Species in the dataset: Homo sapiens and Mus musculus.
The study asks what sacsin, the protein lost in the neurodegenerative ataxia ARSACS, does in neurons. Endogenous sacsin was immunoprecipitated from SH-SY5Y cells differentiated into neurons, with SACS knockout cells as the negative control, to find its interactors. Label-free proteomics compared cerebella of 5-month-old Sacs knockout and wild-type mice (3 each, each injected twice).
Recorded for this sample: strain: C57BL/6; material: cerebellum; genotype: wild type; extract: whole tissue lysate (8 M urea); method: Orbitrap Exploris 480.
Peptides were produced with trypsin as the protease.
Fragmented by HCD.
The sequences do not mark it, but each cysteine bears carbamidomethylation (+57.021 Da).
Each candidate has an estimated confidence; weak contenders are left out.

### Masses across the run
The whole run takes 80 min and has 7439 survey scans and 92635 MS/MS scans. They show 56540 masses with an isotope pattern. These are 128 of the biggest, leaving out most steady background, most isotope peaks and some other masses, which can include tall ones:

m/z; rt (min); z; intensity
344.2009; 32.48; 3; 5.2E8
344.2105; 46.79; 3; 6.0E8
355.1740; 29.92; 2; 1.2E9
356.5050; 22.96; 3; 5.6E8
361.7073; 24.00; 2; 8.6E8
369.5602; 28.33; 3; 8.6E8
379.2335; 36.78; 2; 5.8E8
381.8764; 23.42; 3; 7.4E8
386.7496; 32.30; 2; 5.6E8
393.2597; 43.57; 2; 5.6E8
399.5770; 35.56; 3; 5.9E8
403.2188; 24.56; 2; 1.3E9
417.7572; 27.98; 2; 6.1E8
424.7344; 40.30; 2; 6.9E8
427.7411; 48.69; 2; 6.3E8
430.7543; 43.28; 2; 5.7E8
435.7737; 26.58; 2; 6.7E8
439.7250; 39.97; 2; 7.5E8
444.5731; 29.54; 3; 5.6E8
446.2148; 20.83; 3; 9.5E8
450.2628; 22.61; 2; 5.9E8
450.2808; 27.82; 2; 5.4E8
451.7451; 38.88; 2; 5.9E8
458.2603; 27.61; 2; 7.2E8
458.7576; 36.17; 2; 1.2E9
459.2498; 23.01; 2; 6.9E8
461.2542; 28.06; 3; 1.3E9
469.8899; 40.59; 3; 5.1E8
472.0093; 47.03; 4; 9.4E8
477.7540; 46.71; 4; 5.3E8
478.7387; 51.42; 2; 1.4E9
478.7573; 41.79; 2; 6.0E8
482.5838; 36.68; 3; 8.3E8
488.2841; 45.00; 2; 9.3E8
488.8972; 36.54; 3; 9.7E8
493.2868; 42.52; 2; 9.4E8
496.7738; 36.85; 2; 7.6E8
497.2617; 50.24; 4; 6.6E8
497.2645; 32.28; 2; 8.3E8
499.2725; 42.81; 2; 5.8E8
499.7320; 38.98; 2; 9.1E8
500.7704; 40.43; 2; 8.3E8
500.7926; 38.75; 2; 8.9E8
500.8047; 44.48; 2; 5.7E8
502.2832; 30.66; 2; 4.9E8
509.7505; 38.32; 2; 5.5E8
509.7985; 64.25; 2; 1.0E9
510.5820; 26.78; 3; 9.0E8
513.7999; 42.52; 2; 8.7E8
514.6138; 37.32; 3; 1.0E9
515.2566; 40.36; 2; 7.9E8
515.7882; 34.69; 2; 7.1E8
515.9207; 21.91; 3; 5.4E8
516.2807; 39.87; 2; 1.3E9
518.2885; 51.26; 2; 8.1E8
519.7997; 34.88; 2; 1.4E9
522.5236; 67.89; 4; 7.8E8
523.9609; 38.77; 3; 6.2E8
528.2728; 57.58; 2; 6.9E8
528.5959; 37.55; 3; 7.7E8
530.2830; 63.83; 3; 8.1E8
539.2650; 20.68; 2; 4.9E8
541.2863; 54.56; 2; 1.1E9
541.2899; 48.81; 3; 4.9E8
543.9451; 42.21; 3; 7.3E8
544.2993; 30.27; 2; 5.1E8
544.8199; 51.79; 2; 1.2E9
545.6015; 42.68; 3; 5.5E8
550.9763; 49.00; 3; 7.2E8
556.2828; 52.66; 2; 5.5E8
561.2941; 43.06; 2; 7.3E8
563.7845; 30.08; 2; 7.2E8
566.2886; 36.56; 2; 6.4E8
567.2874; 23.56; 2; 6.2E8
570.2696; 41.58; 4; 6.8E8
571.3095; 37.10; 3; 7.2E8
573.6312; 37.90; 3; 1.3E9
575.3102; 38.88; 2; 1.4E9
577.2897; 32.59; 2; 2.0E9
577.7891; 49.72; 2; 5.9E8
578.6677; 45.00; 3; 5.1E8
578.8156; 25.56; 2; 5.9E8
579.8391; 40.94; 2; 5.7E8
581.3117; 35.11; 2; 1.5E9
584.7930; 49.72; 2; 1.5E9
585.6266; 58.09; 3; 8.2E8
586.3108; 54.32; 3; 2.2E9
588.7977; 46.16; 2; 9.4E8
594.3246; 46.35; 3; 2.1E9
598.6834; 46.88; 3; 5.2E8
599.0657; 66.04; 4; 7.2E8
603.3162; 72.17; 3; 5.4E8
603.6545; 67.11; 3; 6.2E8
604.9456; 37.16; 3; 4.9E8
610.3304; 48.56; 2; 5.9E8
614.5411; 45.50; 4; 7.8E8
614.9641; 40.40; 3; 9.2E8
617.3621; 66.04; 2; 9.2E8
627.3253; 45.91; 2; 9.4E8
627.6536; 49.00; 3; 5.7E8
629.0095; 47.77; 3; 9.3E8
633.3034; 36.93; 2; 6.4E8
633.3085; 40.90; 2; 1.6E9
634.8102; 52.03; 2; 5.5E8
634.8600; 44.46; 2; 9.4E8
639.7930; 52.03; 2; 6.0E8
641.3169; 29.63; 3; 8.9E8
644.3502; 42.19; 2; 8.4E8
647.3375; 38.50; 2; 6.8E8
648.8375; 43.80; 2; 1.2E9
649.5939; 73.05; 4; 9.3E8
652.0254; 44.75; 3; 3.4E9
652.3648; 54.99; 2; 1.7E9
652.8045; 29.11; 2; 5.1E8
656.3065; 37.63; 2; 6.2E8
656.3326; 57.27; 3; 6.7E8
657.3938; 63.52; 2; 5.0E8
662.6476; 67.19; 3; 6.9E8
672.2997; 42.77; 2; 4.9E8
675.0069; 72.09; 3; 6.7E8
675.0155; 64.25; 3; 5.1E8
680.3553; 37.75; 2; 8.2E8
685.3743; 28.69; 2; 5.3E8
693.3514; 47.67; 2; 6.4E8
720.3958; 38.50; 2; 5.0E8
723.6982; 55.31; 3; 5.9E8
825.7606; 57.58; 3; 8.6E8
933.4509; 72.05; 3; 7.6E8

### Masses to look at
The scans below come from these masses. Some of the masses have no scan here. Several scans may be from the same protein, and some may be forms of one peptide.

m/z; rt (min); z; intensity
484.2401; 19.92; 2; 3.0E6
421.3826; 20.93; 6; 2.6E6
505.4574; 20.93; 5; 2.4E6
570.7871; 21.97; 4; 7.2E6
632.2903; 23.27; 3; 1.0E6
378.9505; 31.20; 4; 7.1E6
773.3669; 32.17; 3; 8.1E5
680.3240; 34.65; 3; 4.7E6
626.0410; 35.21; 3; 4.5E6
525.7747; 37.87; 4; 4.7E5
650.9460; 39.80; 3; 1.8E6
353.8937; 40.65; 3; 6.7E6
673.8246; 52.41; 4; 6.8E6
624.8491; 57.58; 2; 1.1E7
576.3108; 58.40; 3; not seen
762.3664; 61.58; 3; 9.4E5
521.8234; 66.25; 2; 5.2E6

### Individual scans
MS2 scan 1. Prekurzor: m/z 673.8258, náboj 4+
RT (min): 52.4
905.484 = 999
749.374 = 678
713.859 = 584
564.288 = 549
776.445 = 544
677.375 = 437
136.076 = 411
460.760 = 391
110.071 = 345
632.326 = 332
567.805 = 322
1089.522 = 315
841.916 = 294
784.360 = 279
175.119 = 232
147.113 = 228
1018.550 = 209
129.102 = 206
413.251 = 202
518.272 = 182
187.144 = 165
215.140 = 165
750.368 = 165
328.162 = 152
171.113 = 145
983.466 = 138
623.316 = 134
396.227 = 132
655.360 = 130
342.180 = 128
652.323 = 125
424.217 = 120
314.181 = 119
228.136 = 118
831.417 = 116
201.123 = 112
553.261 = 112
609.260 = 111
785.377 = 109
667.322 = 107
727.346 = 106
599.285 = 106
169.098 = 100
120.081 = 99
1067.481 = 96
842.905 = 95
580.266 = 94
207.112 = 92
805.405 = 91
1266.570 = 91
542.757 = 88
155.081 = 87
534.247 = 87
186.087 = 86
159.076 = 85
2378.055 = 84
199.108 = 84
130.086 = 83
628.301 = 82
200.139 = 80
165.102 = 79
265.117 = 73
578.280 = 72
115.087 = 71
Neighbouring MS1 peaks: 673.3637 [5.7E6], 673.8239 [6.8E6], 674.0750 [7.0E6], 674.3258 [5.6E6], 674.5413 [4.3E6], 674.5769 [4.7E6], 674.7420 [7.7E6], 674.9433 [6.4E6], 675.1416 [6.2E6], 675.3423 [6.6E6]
Proposed peptide: ITYHPDGPEGQAYEVDFTPPFRR
Confidence in the match: near certain
Source protein: Lysine--tRNA ligase (Kars1, Q99MN1)
What each peak is: 749.374 y12^2, 713.859 y11^2, 136.076 imm. Y, 460.760 y7^2, 110.071 imm. H, 632.326 y10^2, 567.805 y9^2, 1089.522 y19^2, 841.916 y14^2, 784.360 b7, 175.119 y1, 518.272 y8^2, 187.144 a2, 215.140 b2, 171.113 TP-CO internal, 983.466 y17^2, 623.316 y10-H2O^2, 655.360 y5-NH3, 342.180 PPF internal, 727.346 b6, 120.081 imm. F, 1067.481 b10, 1266.570 b12, 155.081 GP internal, 534.247 b10^2, 186.087 GQ internal, 199.108 TP internal, 265.117 TY internal
Further peaks fit a co-eluting peptide: VGGNIEVLGFNAR, 2+, precursor 673.36. Ions: 328.162 b4, 564.288 y5, 677.375 y6, 776.445 y7, 905.484 y8

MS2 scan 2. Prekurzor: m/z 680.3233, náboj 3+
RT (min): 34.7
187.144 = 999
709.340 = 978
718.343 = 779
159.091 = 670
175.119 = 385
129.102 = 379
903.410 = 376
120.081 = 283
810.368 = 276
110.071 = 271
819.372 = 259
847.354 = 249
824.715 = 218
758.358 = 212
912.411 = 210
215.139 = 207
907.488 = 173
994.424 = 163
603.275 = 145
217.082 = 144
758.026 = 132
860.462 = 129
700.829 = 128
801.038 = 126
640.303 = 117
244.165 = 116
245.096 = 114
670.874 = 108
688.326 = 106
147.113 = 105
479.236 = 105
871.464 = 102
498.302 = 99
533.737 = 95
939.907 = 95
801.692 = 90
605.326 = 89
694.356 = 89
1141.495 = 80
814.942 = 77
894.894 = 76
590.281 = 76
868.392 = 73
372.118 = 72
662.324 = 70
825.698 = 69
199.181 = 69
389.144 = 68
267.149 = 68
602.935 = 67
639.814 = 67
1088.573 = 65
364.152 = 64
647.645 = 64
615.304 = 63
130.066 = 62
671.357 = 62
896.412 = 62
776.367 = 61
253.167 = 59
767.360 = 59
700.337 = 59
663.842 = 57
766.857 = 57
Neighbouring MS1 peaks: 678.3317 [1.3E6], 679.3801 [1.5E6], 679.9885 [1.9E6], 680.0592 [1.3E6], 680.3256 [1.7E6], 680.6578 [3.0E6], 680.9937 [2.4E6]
Proposed peptide: TLWSDPGVQECYDRRR via the M+1 peak
Confidence in the match: likely
Source protein: Guanine nucleotide-binding protein subunit alpha-11 (Gna11, P21278), if the peptide is right
What each peak is: 187.144 a2, 709.340 y11-H2O^2, 718.343 y11^2, 159.091 imm. W, 175.119 y1, 903.410 y14-H2O^2, 810.368 y13-H2O^2, 819.372 y13^2, 912.411 y14^2, 215.139 b2, 603.275 b5, 244.165 y3^2, 389.144 WSD internal, 767.360 y12-H2O^2+i, 700.337 b6, 766.857 y12-H2O^2

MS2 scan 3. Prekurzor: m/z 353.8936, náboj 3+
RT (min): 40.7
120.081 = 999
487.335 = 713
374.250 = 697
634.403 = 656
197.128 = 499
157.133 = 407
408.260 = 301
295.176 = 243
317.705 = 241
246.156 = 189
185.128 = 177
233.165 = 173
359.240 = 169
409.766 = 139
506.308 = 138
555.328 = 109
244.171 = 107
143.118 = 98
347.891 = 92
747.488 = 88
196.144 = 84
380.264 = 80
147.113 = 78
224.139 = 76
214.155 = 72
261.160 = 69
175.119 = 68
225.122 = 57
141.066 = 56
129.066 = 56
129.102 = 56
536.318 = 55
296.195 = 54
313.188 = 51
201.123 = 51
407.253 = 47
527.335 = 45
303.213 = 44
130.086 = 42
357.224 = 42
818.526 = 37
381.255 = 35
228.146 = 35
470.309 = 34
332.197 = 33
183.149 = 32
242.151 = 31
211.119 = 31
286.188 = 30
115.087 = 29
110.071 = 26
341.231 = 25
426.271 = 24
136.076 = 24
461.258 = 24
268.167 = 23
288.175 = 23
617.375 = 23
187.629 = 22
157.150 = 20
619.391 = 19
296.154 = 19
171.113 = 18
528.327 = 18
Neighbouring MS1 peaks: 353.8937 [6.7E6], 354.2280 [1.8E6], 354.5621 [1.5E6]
Proposed peptide: QLALFLARK
Confidence in the match: near certain
Source protein: Phosphatidylserine lipase ABHD16A (Abhd16a, Q9Z1Q2)
What each peak is: 120.081 imm. F, 487.335 y4, 374.250 y3, 634.403 y5, 157.133 LA-CO internal, 408.260 b4-H2O, 295.176 b3-H2O, 317.705 y5^2, 185.128 LA internal, 233.165 LF-CO internal, 409.766 y7^2, 555.328 b5-H2O, 244.171 y4^2, 347.891 precursor-H2O^3, 747.488 y6, 147.113 y1, 224.139 b2-H2O, 214.155 a2, 261.160 LF internal, 225.122 b2-NH3, 129.102 y1-H2O, 313.188 b3, 303.213 y2, 130.086 y1-NH3, 357.224 y3-NH3, 818.526 y7, 228.146 AR internal, 470.309 y4-NH3, 332.197 ALF internal, 242.151 b2, 286.188 y2-NH3, 341.231 LAR internal, 426.271 b4, 617.375 y5-NH3, 187.629 y3^2

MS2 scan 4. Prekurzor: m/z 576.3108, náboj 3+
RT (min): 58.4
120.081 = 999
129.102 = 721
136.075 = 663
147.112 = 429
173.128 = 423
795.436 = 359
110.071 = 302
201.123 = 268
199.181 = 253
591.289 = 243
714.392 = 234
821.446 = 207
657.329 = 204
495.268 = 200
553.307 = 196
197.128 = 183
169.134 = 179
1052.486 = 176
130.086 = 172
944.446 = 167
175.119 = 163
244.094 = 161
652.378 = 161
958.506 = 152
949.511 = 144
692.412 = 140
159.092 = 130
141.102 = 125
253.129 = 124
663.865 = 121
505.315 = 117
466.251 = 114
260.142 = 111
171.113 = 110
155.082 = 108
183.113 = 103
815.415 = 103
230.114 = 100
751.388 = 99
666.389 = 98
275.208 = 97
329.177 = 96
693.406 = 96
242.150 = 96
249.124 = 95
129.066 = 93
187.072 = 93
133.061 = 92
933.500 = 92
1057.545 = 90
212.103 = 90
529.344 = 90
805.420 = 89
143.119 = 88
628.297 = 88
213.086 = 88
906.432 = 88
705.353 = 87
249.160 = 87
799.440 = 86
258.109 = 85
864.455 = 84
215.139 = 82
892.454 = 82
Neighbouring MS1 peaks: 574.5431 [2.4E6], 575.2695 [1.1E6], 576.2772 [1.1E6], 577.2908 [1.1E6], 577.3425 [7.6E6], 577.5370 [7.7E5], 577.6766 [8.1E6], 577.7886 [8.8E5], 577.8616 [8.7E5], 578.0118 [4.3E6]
Proposed peptide: EGLTERFELFVMKK
Confidence in the match: near certain
Source protein: Lysine--tRNA ligase (Kars1, Q99MN1)
What each peak is: 120.081 imm. F, 129.102 y1-H2O, 147.112 y1, 714.392 y11^2, 130.086 y1-NH3, 944.446 b8-H2O, 652.378 y5, 663.865 y10^2, 505.315 y4, 815.415 b7-H2O, 275.208 y2, 187.072 b2, 1057.545 b9-H2O, 799.440 y13^2

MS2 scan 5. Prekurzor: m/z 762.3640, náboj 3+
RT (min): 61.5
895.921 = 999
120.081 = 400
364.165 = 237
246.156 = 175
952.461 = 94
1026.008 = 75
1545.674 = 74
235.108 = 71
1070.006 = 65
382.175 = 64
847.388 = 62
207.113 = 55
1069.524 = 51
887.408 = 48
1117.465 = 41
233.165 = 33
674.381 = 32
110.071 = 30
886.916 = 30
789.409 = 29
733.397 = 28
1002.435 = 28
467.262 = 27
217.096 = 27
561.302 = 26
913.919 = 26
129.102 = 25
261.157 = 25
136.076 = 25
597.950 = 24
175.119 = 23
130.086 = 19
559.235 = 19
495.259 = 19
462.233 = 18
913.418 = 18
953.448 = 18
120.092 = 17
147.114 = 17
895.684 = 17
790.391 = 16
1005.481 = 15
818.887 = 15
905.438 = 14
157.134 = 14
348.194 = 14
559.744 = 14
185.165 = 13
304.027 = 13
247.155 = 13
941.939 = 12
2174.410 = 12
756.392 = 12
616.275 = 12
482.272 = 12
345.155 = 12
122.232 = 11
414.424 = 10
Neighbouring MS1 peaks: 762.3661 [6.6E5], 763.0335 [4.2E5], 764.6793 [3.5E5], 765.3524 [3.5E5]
Proposed peptide: FSFLPGGARSEMTDDLVTDAR
Confidence in the match: near certain
Source protein: FAD-linked sulfhydryl oxidase ALR (Gfer, P56213)
What each peak is: 895.921 y17^2, 120.081 imm. F, 364.165 b3-H2O, 246.156 y2, 952.461 y18^2, 1026.008 y19^2, 235.108 b2, 382.175 b3, 847.388 y16^2, 207.113 a2, 1069.524 y20^2, 887.408 y8-NH3, 233.165 FL-CO internal, 674.381 y6, 886.916 y17-H2O^2, 789.409 y7, 467.262 a4, 217.096 b2-H2O, 561.302 y5, 261.157 FL internal, 175.119 y1, 495.259 b4, 462.233 y4, 1005.481 y9, 818.887 y15^2, 348.194 SFL internal

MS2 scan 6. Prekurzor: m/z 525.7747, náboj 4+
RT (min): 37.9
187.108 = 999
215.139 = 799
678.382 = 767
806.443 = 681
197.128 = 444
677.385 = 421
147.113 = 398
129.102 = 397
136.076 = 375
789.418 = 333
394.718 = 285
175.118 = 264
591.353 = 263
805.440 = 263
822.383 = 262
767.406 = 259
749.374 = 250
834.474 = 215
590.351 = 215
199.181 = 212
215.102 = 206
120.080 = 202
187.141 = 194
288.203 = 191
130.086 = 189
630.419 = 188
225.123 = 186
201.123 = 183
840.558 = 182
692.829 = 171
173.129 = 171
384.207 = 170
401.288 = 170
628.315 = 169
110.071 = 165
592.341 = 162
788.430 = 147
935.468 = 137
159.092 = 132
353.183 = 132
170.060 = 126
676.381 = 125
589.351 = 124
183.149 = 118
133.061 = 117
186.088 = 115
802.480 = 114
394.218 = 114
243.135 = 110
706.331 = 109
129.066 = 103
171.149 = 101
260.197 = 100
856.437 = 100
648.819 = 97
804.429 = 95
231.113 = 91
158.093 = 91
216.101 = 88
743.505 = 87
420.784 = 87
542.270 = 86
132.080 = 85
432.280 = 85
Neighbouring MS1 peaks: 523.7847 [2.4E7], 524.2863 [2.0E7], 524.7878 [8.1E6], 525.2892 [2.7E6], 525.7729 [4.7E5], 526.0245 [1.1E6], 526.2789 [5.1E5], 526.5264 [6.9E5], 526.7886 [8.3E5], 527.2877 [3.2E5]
Proposed peptide: QFITILEATHRNQSAENK
Confidence in the match: very likely
Source protein: Phosphatidylserine lipase ABHD16A (Abhd16a, Q9Z1Q2)
What each peak is: 147.113 y1, 129.102 y1-H2O, 749.374 y13^2, 120.080 imm. F, 130.086 y1-NH3, 692.829 y12^2, 628.315 y11^2, 110.071 imm. H, 856.437 y15^2, 542.270 y9^2

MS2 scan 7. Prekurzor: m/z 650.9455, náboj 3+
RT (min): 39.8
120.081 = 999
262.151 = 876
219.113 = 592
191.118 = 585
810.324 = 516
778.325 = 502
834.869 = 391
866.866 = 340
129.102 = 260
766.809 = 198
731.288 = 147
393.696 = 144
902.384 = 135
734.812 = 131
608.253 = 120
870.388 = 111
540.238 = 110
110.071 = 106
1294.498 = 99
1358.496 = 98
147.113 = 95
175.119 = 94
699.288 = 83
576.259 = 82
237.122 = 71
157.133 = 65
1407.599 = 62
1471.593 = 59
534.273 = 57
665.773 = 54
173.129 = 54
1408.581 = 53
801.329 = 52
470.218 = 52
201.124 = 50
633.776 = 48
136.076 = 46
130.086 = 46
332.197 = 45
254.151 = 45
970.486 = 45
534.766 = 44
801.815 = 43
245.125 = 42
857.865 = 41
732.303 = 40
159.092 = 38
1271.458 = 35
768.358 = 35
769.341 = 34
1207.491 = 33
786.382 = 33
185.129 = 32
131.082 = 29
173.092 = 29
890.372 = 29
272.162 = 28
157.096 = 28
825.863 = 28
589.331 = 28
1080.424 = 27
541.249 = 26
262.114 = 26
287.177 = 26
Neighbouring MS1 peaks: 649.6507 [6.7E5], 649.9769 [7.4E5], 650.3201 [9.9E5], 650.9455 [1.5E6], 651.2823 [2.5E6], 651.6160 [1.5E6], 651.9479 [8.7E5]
Proposed peptide: FALSAMDM(ox)EQRDYDSR
Confidence in the match: near certain
Source protein: Glutaminase kidney isoform, mitochondrial (Gls, D3Z7P3)
What each peak is: 120.081 imm. F, 262.151 y2, 219.113 b2, 191.118 a2, 810.324 y13^2, 778.325 y13-CH4SO^2, 834.869 y14-CH4SO^2, 866.866 y14^2, 766.809 y12^2, 731.288 y11^2, 902.384 y15^2, 734.812 y12-CH4SO^2, 608.253 y9^2, 870.388 y15-CH4SO^2, 540.238 y4, 175.119 y1, 699.288 y11-CH4SO^2, 576.259 y9-CH4SO^2, 157.133 AL-CO internal, 665.773 y10^2, 173.129 LS-CO internal, 470.218 y7^2, 201.124 LS internal, 136.076 imm. Y, 332.197 b3, 254.151 ALS-H2O internal, 801.815 y13-NH3^2, 245.125 y2-NH3, 857.865 y14-H2O^2, 185.129 AL internal, 272.162 ALS internal, 262.114 y4-NH3^2

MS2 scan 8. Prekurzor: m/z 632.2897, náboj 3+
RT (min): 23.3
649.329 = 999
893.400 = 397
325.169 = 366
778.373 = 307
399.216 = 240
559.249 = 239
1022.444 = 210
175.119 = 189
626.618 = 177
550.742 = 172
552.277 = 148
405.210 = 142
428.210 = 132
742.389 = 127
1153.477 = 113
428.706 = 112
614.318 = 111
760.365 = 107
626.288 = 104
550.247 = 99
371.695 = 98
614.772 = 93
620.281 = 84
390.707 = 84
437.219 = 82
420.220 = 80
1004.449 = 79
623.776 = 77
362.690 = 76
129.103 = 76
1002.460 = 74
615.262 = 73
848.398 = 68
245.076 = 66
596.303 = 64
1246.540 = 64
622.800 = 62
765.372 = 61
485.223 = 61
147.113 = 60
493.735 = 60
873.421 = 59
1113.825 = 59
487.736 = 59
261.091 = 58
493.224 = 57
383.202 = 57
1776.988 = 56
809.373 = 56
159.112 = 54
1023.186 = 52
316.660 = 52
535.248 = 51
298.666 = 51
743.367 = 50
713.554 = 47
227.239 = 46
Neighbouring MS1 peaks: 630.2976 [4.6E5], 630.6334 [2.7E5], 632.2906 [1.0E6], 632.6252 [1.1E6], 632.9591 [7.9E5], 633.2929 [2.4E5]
Proposed peptide: QRKAEEMEDEPFTER
Confidence in the match: near certain
Source protein: Thyroid hormone receptor-associated protein 3 (Thrap3, Q569Z6)
What each peak is: 649.329 y5, 893.400 y7, 325.169 y5^2, 778.373 y6, 559.249 b9^2, 1022.444 y8, 175.119 y1, 626.618 precursor-NH3^3, 550.742 b9-NH3^2, 552.277 y4, 405.210 y3, 428.210 b7-H2O^2, 742.389 b6, 1153.477 y9, 428.706 b7-NH3^2, 760.365 y6-H2O, 626.288 precursor-H2O^3, 550.247 b9-H2O^2, 371.695 b6^2, 614.772 b10-H2O^2, 437.219 b7^2, 623.776 b10^2, 362.690 b6-H2O^2, 1002.460 b8, 615.262 b10-NH3^2, 245.076 ED internal, 1246.540 b10, 873.421 b7, 261.091 EM internal, 493.224 b8-NH3^2, 316.660 y5-NH3^2, 535.248 y4-NH3, 298.666 b5-NH3^2

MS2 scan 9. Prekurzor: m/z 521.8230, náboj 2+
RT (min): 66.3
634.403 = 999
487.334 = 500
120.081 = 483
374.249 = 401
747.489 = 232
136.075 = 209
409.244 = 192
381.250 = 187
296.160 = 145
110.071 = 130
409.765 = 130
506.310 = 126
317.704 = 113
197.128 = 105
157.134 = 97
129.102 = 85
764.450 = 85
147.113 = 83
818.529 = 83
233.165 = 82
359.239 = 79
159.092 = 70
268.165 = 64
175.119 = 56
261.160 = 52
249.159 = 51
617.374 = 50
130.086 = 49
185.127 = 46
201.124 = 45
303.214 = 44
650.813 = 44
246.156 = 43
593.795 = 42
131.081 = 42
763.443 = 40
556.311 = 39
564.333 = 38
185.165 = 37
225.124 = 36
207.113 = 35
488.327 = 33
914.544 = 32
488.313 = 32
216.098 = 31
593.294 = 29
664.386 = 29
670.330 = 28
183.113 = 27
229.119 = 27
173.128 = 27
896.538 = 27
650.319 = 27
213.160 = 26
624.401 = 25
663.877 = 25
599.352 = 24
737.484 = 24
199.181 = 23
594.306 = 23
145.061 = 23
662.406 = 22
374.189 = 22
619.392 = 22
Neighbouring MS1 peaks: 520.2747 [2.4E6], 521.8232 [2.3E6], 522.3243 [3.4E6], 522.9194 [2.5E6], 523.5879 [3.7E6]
Against scan 3, the neutral mass is about 17.03 Da lighter. The peaks in common include scan 3's y2, y3, y4, y5, y5^2, y6, y7 and y7^2. Moved by the same mass: that scan's b2 to 225.124, b3 to 296.160, b4 to 409.244.
Proposed peptide: (pyro)-QLALFLARK
Confidence in the match: near certain
Source protein: Phosphatidylserine lipase ABHD16A (Abhd16a, Q9Z1Q2)
What each peak is: 634.403 y5, 487.334 y4, 120.081 imm. F, 374.249 y3, 747.489 y6, 409.244 b4, 381.250 a4, 296.160 b3, 409.765 y7^2, 317.704 y5^2, 197.128 a2, 157.134 LA-CO internal, 129.102 y1-H2O, 147.113 y1, 818.529 y7, 233.165 LF-CO internal, 268.165 a3, 261.160 LF internal, 617.374 y5-NH3, 130.086 y1-NH3, 185.127 LA internal, 303.214 y2, 556.311 b5, 225.124 b2, 207.113 b2-H2O, 896.538 b8

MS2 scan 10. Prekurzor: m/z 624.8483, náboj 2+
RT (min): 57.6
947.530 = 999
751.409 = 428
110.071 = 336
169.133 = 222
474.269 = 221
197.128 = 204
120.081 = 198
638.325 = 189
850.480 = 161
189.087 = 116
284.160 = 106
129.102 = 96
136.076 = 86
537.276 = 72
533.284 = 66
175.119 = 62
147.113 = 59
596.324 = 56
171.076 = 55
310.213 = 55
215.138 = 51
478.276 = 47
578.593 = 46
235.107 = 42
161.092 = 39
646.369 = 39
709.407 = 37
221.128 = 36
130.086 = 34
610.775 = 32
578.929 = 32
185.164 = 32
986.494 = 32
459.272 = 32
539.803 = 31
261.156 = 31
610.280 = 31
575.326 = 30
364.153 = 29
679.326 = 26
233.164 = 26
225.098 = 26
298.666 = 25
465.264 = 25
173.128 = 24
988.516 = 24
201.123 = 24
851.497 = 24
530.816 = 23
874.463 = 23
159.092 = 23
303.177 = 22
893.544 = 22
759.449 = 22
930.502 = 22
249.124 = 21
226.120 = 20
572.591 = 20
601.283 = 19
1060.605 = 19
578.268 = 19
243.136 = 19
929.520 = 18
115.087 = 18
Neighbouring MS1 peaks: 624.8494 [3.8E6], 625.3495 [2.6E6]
Proposed peptide: TSIPVLTSFGAR
Confidence in the match: near certain
Source protein: SRC kinase signaling inhibitor 1 (Srcin1, Q9QWI6)
What each peak is: 947.530 y9, 751.409 y7, 169.133 PV-CO internal, 474.269 y9^2, 197.128 PV internal, 120.081 imm. F, 638.325 y6, 850.480 y8, 189.087 b2, 284.160 b3-H2O, 537.276 y5, 175.119 y1, 171.076 b2-H2O, 310.213 IPV internal, 215.138 LT internal, 235.107 SF internal, 161.092 a2, 465.264 y9-H2O^2, 173.128 SI-CO internal, 201.123 SI internal, 530.816 y10^2, 303.177 y3, 930.502 y9-NH3, 1060.605 y10, 929.520 y9-H2O

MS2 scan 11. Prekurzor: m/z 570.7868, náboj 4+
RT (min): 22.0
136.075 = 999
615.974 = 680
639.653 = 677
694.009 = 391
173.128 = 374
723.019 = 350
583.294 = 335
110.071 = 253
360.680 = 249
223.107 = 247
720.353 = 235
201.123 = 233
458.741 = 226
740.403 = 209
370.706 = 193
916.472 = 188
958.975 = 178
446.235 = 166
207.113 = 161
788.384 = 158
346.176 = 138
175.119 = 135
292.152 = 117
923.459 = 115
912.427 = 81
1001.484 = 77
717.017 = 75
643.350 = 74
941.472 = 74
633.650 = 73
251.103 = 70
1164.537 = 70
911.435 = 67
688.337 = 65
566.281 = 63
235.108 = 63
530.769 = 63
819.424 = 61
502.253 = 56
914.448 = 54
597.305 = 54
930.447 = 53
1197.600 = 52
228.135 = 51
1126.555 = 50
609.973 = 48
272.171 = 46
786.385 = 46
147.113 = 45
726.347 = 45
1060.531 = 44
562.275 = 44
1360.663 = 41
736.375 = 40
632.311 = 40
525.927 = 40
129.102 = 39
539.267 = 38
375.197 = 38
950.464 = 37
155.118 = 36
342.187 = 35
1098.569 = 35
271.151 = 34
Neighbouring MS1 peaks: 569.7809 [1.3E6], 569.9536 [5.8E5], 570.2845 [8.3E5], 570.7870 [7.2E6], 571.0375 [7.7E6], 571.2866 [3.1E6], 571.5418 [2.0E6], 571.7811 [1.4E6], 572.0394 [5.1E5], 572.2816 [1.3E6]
Proposed peptide: LSYAGGRPPSYAGSPVHHAAER
Confidence in the match: near certain
Source protein: SRC kinase signaling inhibitor 1 (Srcin1, Q9QWI6)
What each peak is: 136.075 imm. Y, 615.974 y18^3, 639.653 y19^3, 694.009 y20^3, 173.128 a2, 723.019 y21^3, 583.294 y5, 110.071 imm. H, 360.680 y6^2, 223.107 SY-CO internal, 720.353 y6, 201.123 b2, 458.741 y8^2, 916.472 y8, 958.975 y19^2, 446.235 y4, 207.113 YA-CO internal, 788.384 y15^2, 346.176 b3-H2O, 175.119 y1, 292.152 y5^2, 923.459 y18^2, 251.103 SY internal, 688.337 b7-NH3, 566.281 y11^2, 235.108 YA internal, 530.769 y10^2, 819.424 y7, 502.253 y9^2, 914.448 y18-H2O^2, 1060.531 y10, 525.927 y15^3, 375.197 y3, 950.464 y19-NH3^2, 342.187 AGGR internal, 271.151 GGR internal

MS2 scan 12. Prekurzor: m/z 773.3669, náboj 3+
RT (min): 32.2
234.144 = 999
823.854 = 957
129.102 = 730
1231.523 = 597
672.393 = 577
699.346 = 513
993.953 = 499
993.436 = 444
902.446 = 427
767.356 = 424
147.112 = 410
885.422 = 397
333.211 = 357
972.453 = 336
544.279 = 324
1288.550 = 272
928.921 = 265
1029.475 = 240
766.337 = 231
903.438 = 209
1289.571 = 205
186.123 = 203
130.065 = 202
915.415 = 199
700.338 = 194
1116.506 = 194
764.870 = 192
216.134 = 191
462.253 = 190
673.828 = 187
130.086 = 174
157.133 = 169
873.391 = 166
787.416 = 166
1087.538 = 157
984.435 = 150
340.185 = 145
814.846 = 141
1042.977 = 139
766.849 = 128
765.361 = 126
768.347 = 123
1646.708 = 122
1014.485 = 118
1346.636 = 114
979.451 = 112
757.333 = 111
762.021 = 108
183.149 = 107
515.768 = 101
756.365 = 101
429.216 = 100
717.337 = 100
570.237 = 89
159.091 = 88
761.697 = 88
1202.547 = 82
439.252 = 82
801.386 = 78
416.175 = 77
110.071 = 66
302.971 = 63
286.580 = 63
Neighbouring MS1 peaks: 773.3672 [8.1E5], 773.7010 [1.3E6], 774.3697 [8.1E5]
Proposed peptide: ALQRDDWSGSDGKDDPIEVSK
Confidence in the match: near certain
Source protein: Nuclear pore complex protein Nup133 (Nup133, Q8R0G9)
What each peak is: 234.144 y2, 823.854 b15^2, 129.102 y1-H2O, 1231.523 b11, 672.393 y6, 699.346 b6, 993.436 b18^2, 902.446 y8, 767.356 precursor-H2O^3, 147.112 y1, 885.422 b7, 333.211 y3, 972.453 b8, 544.279 y10^2, 1288.550 b12, 928.921 b17^2, 1029.475 b9, 766.337 b14^2, 186.123 GK internal, 1116.506 b10, 216.134 y2-H2O, 462.253 y4, 673.828 y13^2, 130.086 y1-NH3, 157.133 a2, 787.416 y7, 984.435 b18-H2O^2, 340.185 PIE internal, 814.846 b15-H2O^2, 1042.977 b19^2, 1646.708 b15, 1346.636 y13, 757.333 b14-H2O^2, 515.768 y9^2, 717.337 y14^2, 159.091 imm. W, 439.252 PIEV internal, 801.386 y15-H2O^2, 416.175 DGKD internal

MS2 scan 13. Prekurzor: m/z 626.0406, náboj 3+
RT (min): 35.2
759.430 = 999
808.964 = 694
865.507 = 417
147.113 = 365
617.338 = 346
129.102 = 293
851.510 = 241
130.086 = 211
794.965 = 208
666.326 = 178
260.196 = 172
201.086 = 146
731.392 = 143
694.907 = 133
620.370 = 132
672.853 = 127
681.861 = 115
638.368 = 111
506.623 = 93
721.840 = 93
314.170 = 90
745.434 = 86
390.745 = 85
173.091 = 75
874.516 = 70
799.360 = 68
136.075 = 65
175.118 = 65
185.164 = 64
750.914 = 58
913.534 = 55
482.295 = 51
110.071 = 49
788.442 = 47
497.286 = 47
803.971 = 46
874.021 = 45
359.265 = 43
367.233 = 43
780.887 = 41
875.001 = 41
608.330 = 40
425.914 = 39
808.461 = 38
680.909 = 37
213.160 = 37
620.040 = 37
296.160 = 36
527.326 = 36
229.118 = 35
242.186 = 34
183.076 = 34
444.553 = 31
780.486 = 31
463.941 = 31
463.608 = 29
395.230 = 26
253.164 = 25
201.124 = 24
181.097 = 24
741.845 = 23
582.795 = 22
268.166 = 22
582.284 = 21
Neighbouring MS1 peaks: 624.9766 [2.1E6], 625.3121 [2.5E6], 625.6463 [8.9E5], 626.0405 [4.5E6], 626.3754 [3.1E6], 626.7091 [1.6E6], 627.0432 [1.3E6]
Proposed peptide: IRSHISIRPSQLEVLK
Confidence in the match: very likely
Source protein: Phosphatidylglycerophosphatase and protein-tyrosine phosphatase 1 (Ptpmt1, Q66GT5)
What each peak is: 759.430 b13^2, 808.964 b14^2, 865.507 b15^2, 147.113 y1, 129.102 y1-H2O, 130.086 y1-NH3, 794.965 y14-H2O^2, 260.196 y2, 694.907 b12^2, 620.370 precursor-NH3^3, 638.368 b11^2, 185.164 VL-CO internal, 750.914 b13-NH3^2, 913.534 y8, 482.295 b8^2, 110.071 imm. H, 803.971 y14^2, 359.265 y3, 213.160 VL internal, 620.040 precursor-H2O^3, 229.118 EV internal, 242.186 y2-H2O, 253.164 b2-NH3, 201.124 IS internal

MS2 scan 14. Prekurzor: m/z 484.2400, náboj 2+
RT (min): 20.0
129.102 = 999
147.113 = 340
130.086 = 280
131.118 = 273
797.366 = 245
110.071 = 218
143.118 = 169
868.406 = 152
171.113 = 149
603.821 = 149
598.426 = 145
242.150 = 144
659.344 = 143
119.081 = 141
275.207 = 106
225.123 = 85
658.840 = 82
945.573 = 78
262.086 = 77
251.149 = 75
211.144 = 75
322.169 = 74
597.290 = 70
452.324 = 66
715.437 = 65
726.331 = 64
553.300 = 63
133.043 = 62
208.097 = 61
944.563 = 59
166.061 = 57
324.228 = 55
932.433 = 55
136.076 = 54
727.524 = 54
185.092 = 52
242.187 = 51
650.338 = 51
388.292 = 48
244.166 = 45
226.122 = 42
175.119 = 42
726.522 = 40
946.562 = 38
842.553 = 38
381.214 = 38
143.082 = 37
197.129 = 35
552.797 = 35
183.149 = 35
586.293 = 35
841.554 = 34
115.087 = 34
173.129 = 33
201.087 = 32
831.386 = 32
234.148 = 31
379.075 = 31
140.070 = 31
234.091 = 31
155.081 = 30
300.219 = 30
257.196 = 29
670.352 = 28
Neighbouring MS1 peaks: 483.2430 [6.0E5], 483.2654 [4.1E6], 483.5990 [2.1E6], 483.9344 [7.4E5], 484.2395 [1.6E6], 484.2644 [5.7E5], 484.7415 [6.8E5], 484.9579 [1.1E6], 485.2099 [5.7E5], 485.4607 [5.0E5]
Proposed peptide: VAAETDFSK
Confidence in the match: near certain
Source protein: SRC kinase signaling inhibitor 1 (Srcin1, Q9QWI6)
What each peak is: 129.102 y1-H2O, 147.113 y1, 130.086 y1-NH3, 797.366 y7, 143.118 a2, 868.406 y8, 171.113 b2, 242.150 b3, 597.290 y5, 726.331 y6, 381.214 y3, 234.148 y2

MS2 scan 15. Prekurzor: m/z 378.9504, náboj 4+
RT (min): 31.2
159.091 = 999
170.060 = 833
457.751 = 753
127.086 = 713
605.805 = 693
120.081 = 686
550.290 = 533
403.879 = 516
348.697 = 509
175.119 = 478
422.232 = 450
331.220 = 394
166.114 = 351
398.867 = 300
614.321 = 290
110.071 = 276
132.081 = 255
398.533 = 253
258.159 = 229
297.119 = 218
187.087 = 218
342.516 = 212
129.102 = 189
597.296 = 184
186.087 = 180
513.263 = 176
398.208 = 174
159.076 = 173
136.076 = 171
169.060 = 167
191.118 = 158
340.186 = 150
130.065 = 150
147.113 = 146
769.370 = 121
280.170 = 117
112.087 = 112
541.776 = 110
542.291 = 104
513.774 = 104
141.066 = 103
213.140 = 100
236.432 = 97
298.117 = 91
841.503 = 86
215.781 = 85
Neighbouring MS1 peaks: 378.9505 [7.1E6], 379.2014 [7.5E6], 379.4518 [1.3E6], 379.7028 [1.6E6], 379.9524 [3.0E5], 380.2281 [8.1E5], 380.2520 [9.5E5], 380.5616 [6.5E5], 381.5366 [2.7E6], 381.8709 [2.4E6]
Proposed peptide: VWQGQAFHLDRR
Confidence in the match: near certain
Source protein: Inner nuclear membrane protein Man1 (Lemd3, Q9WU40)
What each peak is: 159.091 imm. W, 457.751 y7^2, 605.805 y10-NH3^2, 120.081 imm. F, 550.290 y9^2, 348.697 y5^2, 175.119 y1, 422.232 y6^2, 331.220 y2, 166.114 y2^2, 614.321 y10^2, 110.071 imm. H, 258.159 a2, 186.087 QG internal, 513.263 y8-NH3^2, 340.186 y5-NH3^2, 280.170 y4^2, 112.087 imm. R-NH3, 541.776 y9-NH3^2

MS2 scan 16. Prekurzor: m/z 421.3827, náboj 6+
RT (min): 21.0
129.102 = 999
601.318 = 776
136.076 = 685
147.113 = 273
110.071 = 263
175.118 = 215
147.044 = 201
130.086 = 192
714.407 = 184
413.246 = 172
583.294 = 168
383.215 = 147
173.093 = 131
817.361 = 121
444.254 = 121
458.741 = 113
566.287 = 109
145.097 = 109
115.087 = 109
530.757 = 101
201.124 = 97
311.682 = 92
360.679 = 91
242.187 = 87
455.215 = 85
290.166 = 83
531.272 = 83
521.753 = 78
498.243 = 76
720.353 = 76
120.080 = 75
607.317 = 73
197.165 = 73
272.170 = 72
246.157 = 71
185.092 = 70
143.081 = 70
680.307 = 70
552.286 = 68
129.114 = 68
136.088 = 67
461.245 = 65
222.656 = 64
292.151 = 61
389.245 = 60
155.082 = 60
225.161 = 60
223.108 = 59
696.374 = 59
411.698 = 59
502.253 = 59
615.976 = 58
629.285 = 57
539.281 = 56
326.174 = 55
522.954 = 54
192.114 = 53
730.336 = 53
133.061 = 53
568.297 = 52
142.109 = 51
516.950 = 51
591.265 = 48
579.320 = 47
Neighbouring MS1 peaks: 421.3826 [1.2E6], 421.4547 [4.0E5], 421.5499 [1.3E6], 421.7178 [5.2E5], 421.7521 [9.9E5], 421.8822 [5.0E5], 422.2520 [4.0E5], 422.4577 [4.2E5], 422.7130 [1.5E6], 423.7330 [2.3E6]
Relative to scan 11, the neutral mass is about 243.13 Da heavier. Shared peaks include that scan's y5, y5^2, y6, y6^2, y8^2, y9^2, y11^2 and y18^3. Shifted by that mass: that scan's b2 to 444.254 (b4 here).
Proposed peptide: SRLSYAGGRPPSYAGSPVHHAAER
Confidence in the match: very likely
Source protein: SRC kinase signaling inhibitor 1 (Srcin1, Q9QWI6)
What each peak is: 136.076 imm. Y, 110.071 imm. H, 175.118 y1, 583.294 y5, 444.254 b4, 458.741 y8^2, 566.287 y11^2, 360.679 y6^2, 521.753 y10-H2O^2, 720.353 y6, 607.317 b5, 129.114 imm. R, 292.151 y5^2, 502.253 y9^2, 615.976 y18^3

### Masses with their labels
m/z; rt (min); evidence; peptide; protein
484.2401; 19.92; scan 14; VAAETDFSK; Srcin1
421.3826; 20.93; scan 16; SRLSYAGGRPPSYAGSPVHHAAER; Srcin1
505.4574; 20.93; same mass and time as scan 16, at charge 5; SRLSYAGGRPPSYAGSPVHHAAER; Srcin1
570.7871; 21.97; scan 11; LSYAGGRPPSYAGSPVHHAAER; Srcin1
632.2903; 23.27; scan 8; QRKAEEMEDEPFTER; Thrap3
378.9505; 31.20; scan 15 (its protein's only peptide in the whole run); VWQGQAFHLDRR; Lemd3 (rests on one peptide)
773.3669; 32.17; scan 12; ALQRDDWSGSDGKDDPIEVSK; Nup133
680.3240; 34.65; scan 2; TLWSDPGVQECYDRRR via the M+1 peak (uncertain); Gna11, if the peptide is right
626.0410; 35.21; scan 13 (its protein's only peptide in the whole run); IRSHISIRPSQLEVLK; Ptpmt1 (rests on one peptide)
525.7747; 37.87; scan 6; QFITILEATHRNQSAENK; Abhd16a
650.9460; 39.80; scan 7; FALSAMDM(ox)EQRDYDSR; Gls
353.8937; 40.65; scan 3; QLALFLARK; Abhd16a
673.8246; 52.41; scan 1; ITYHPDGPEGQAYEVDFTPPFRR; Kars1
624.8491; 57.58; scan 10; TSIPVLTSFGAR; Srcin1
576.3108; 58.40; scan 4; EGLTERFELFVMKK; Kars1
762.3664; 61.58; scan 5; FSFLPGGARSEMTDDLVTDAR; Gfer
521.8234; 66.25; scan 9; (pyro)-QLALFLARK; Abhd16a

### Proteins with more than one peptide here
- Scans 1 and 4: 2 peptides of Lysine--tRNA ligase (Kars1, Q99MN1). These scans cover residues 369-391 and 478-491 of its 595 residues.
- Scans 3, 6 and 9: 2 peptides of Phosphatidylserine lipase ABHD16A (Abhd16a, Q9Z1Q2). These scans cover residues 126-143 and 526-534 of its 558 residues.
- Scans 10, 11, 14 and 16: 4 peptides of SRC kinase signaling inhibitor 1 (Srcin1, Q9QWI6). These scans cover residues 396-419, 915-923 and 1233-1244 of its 1250 residues.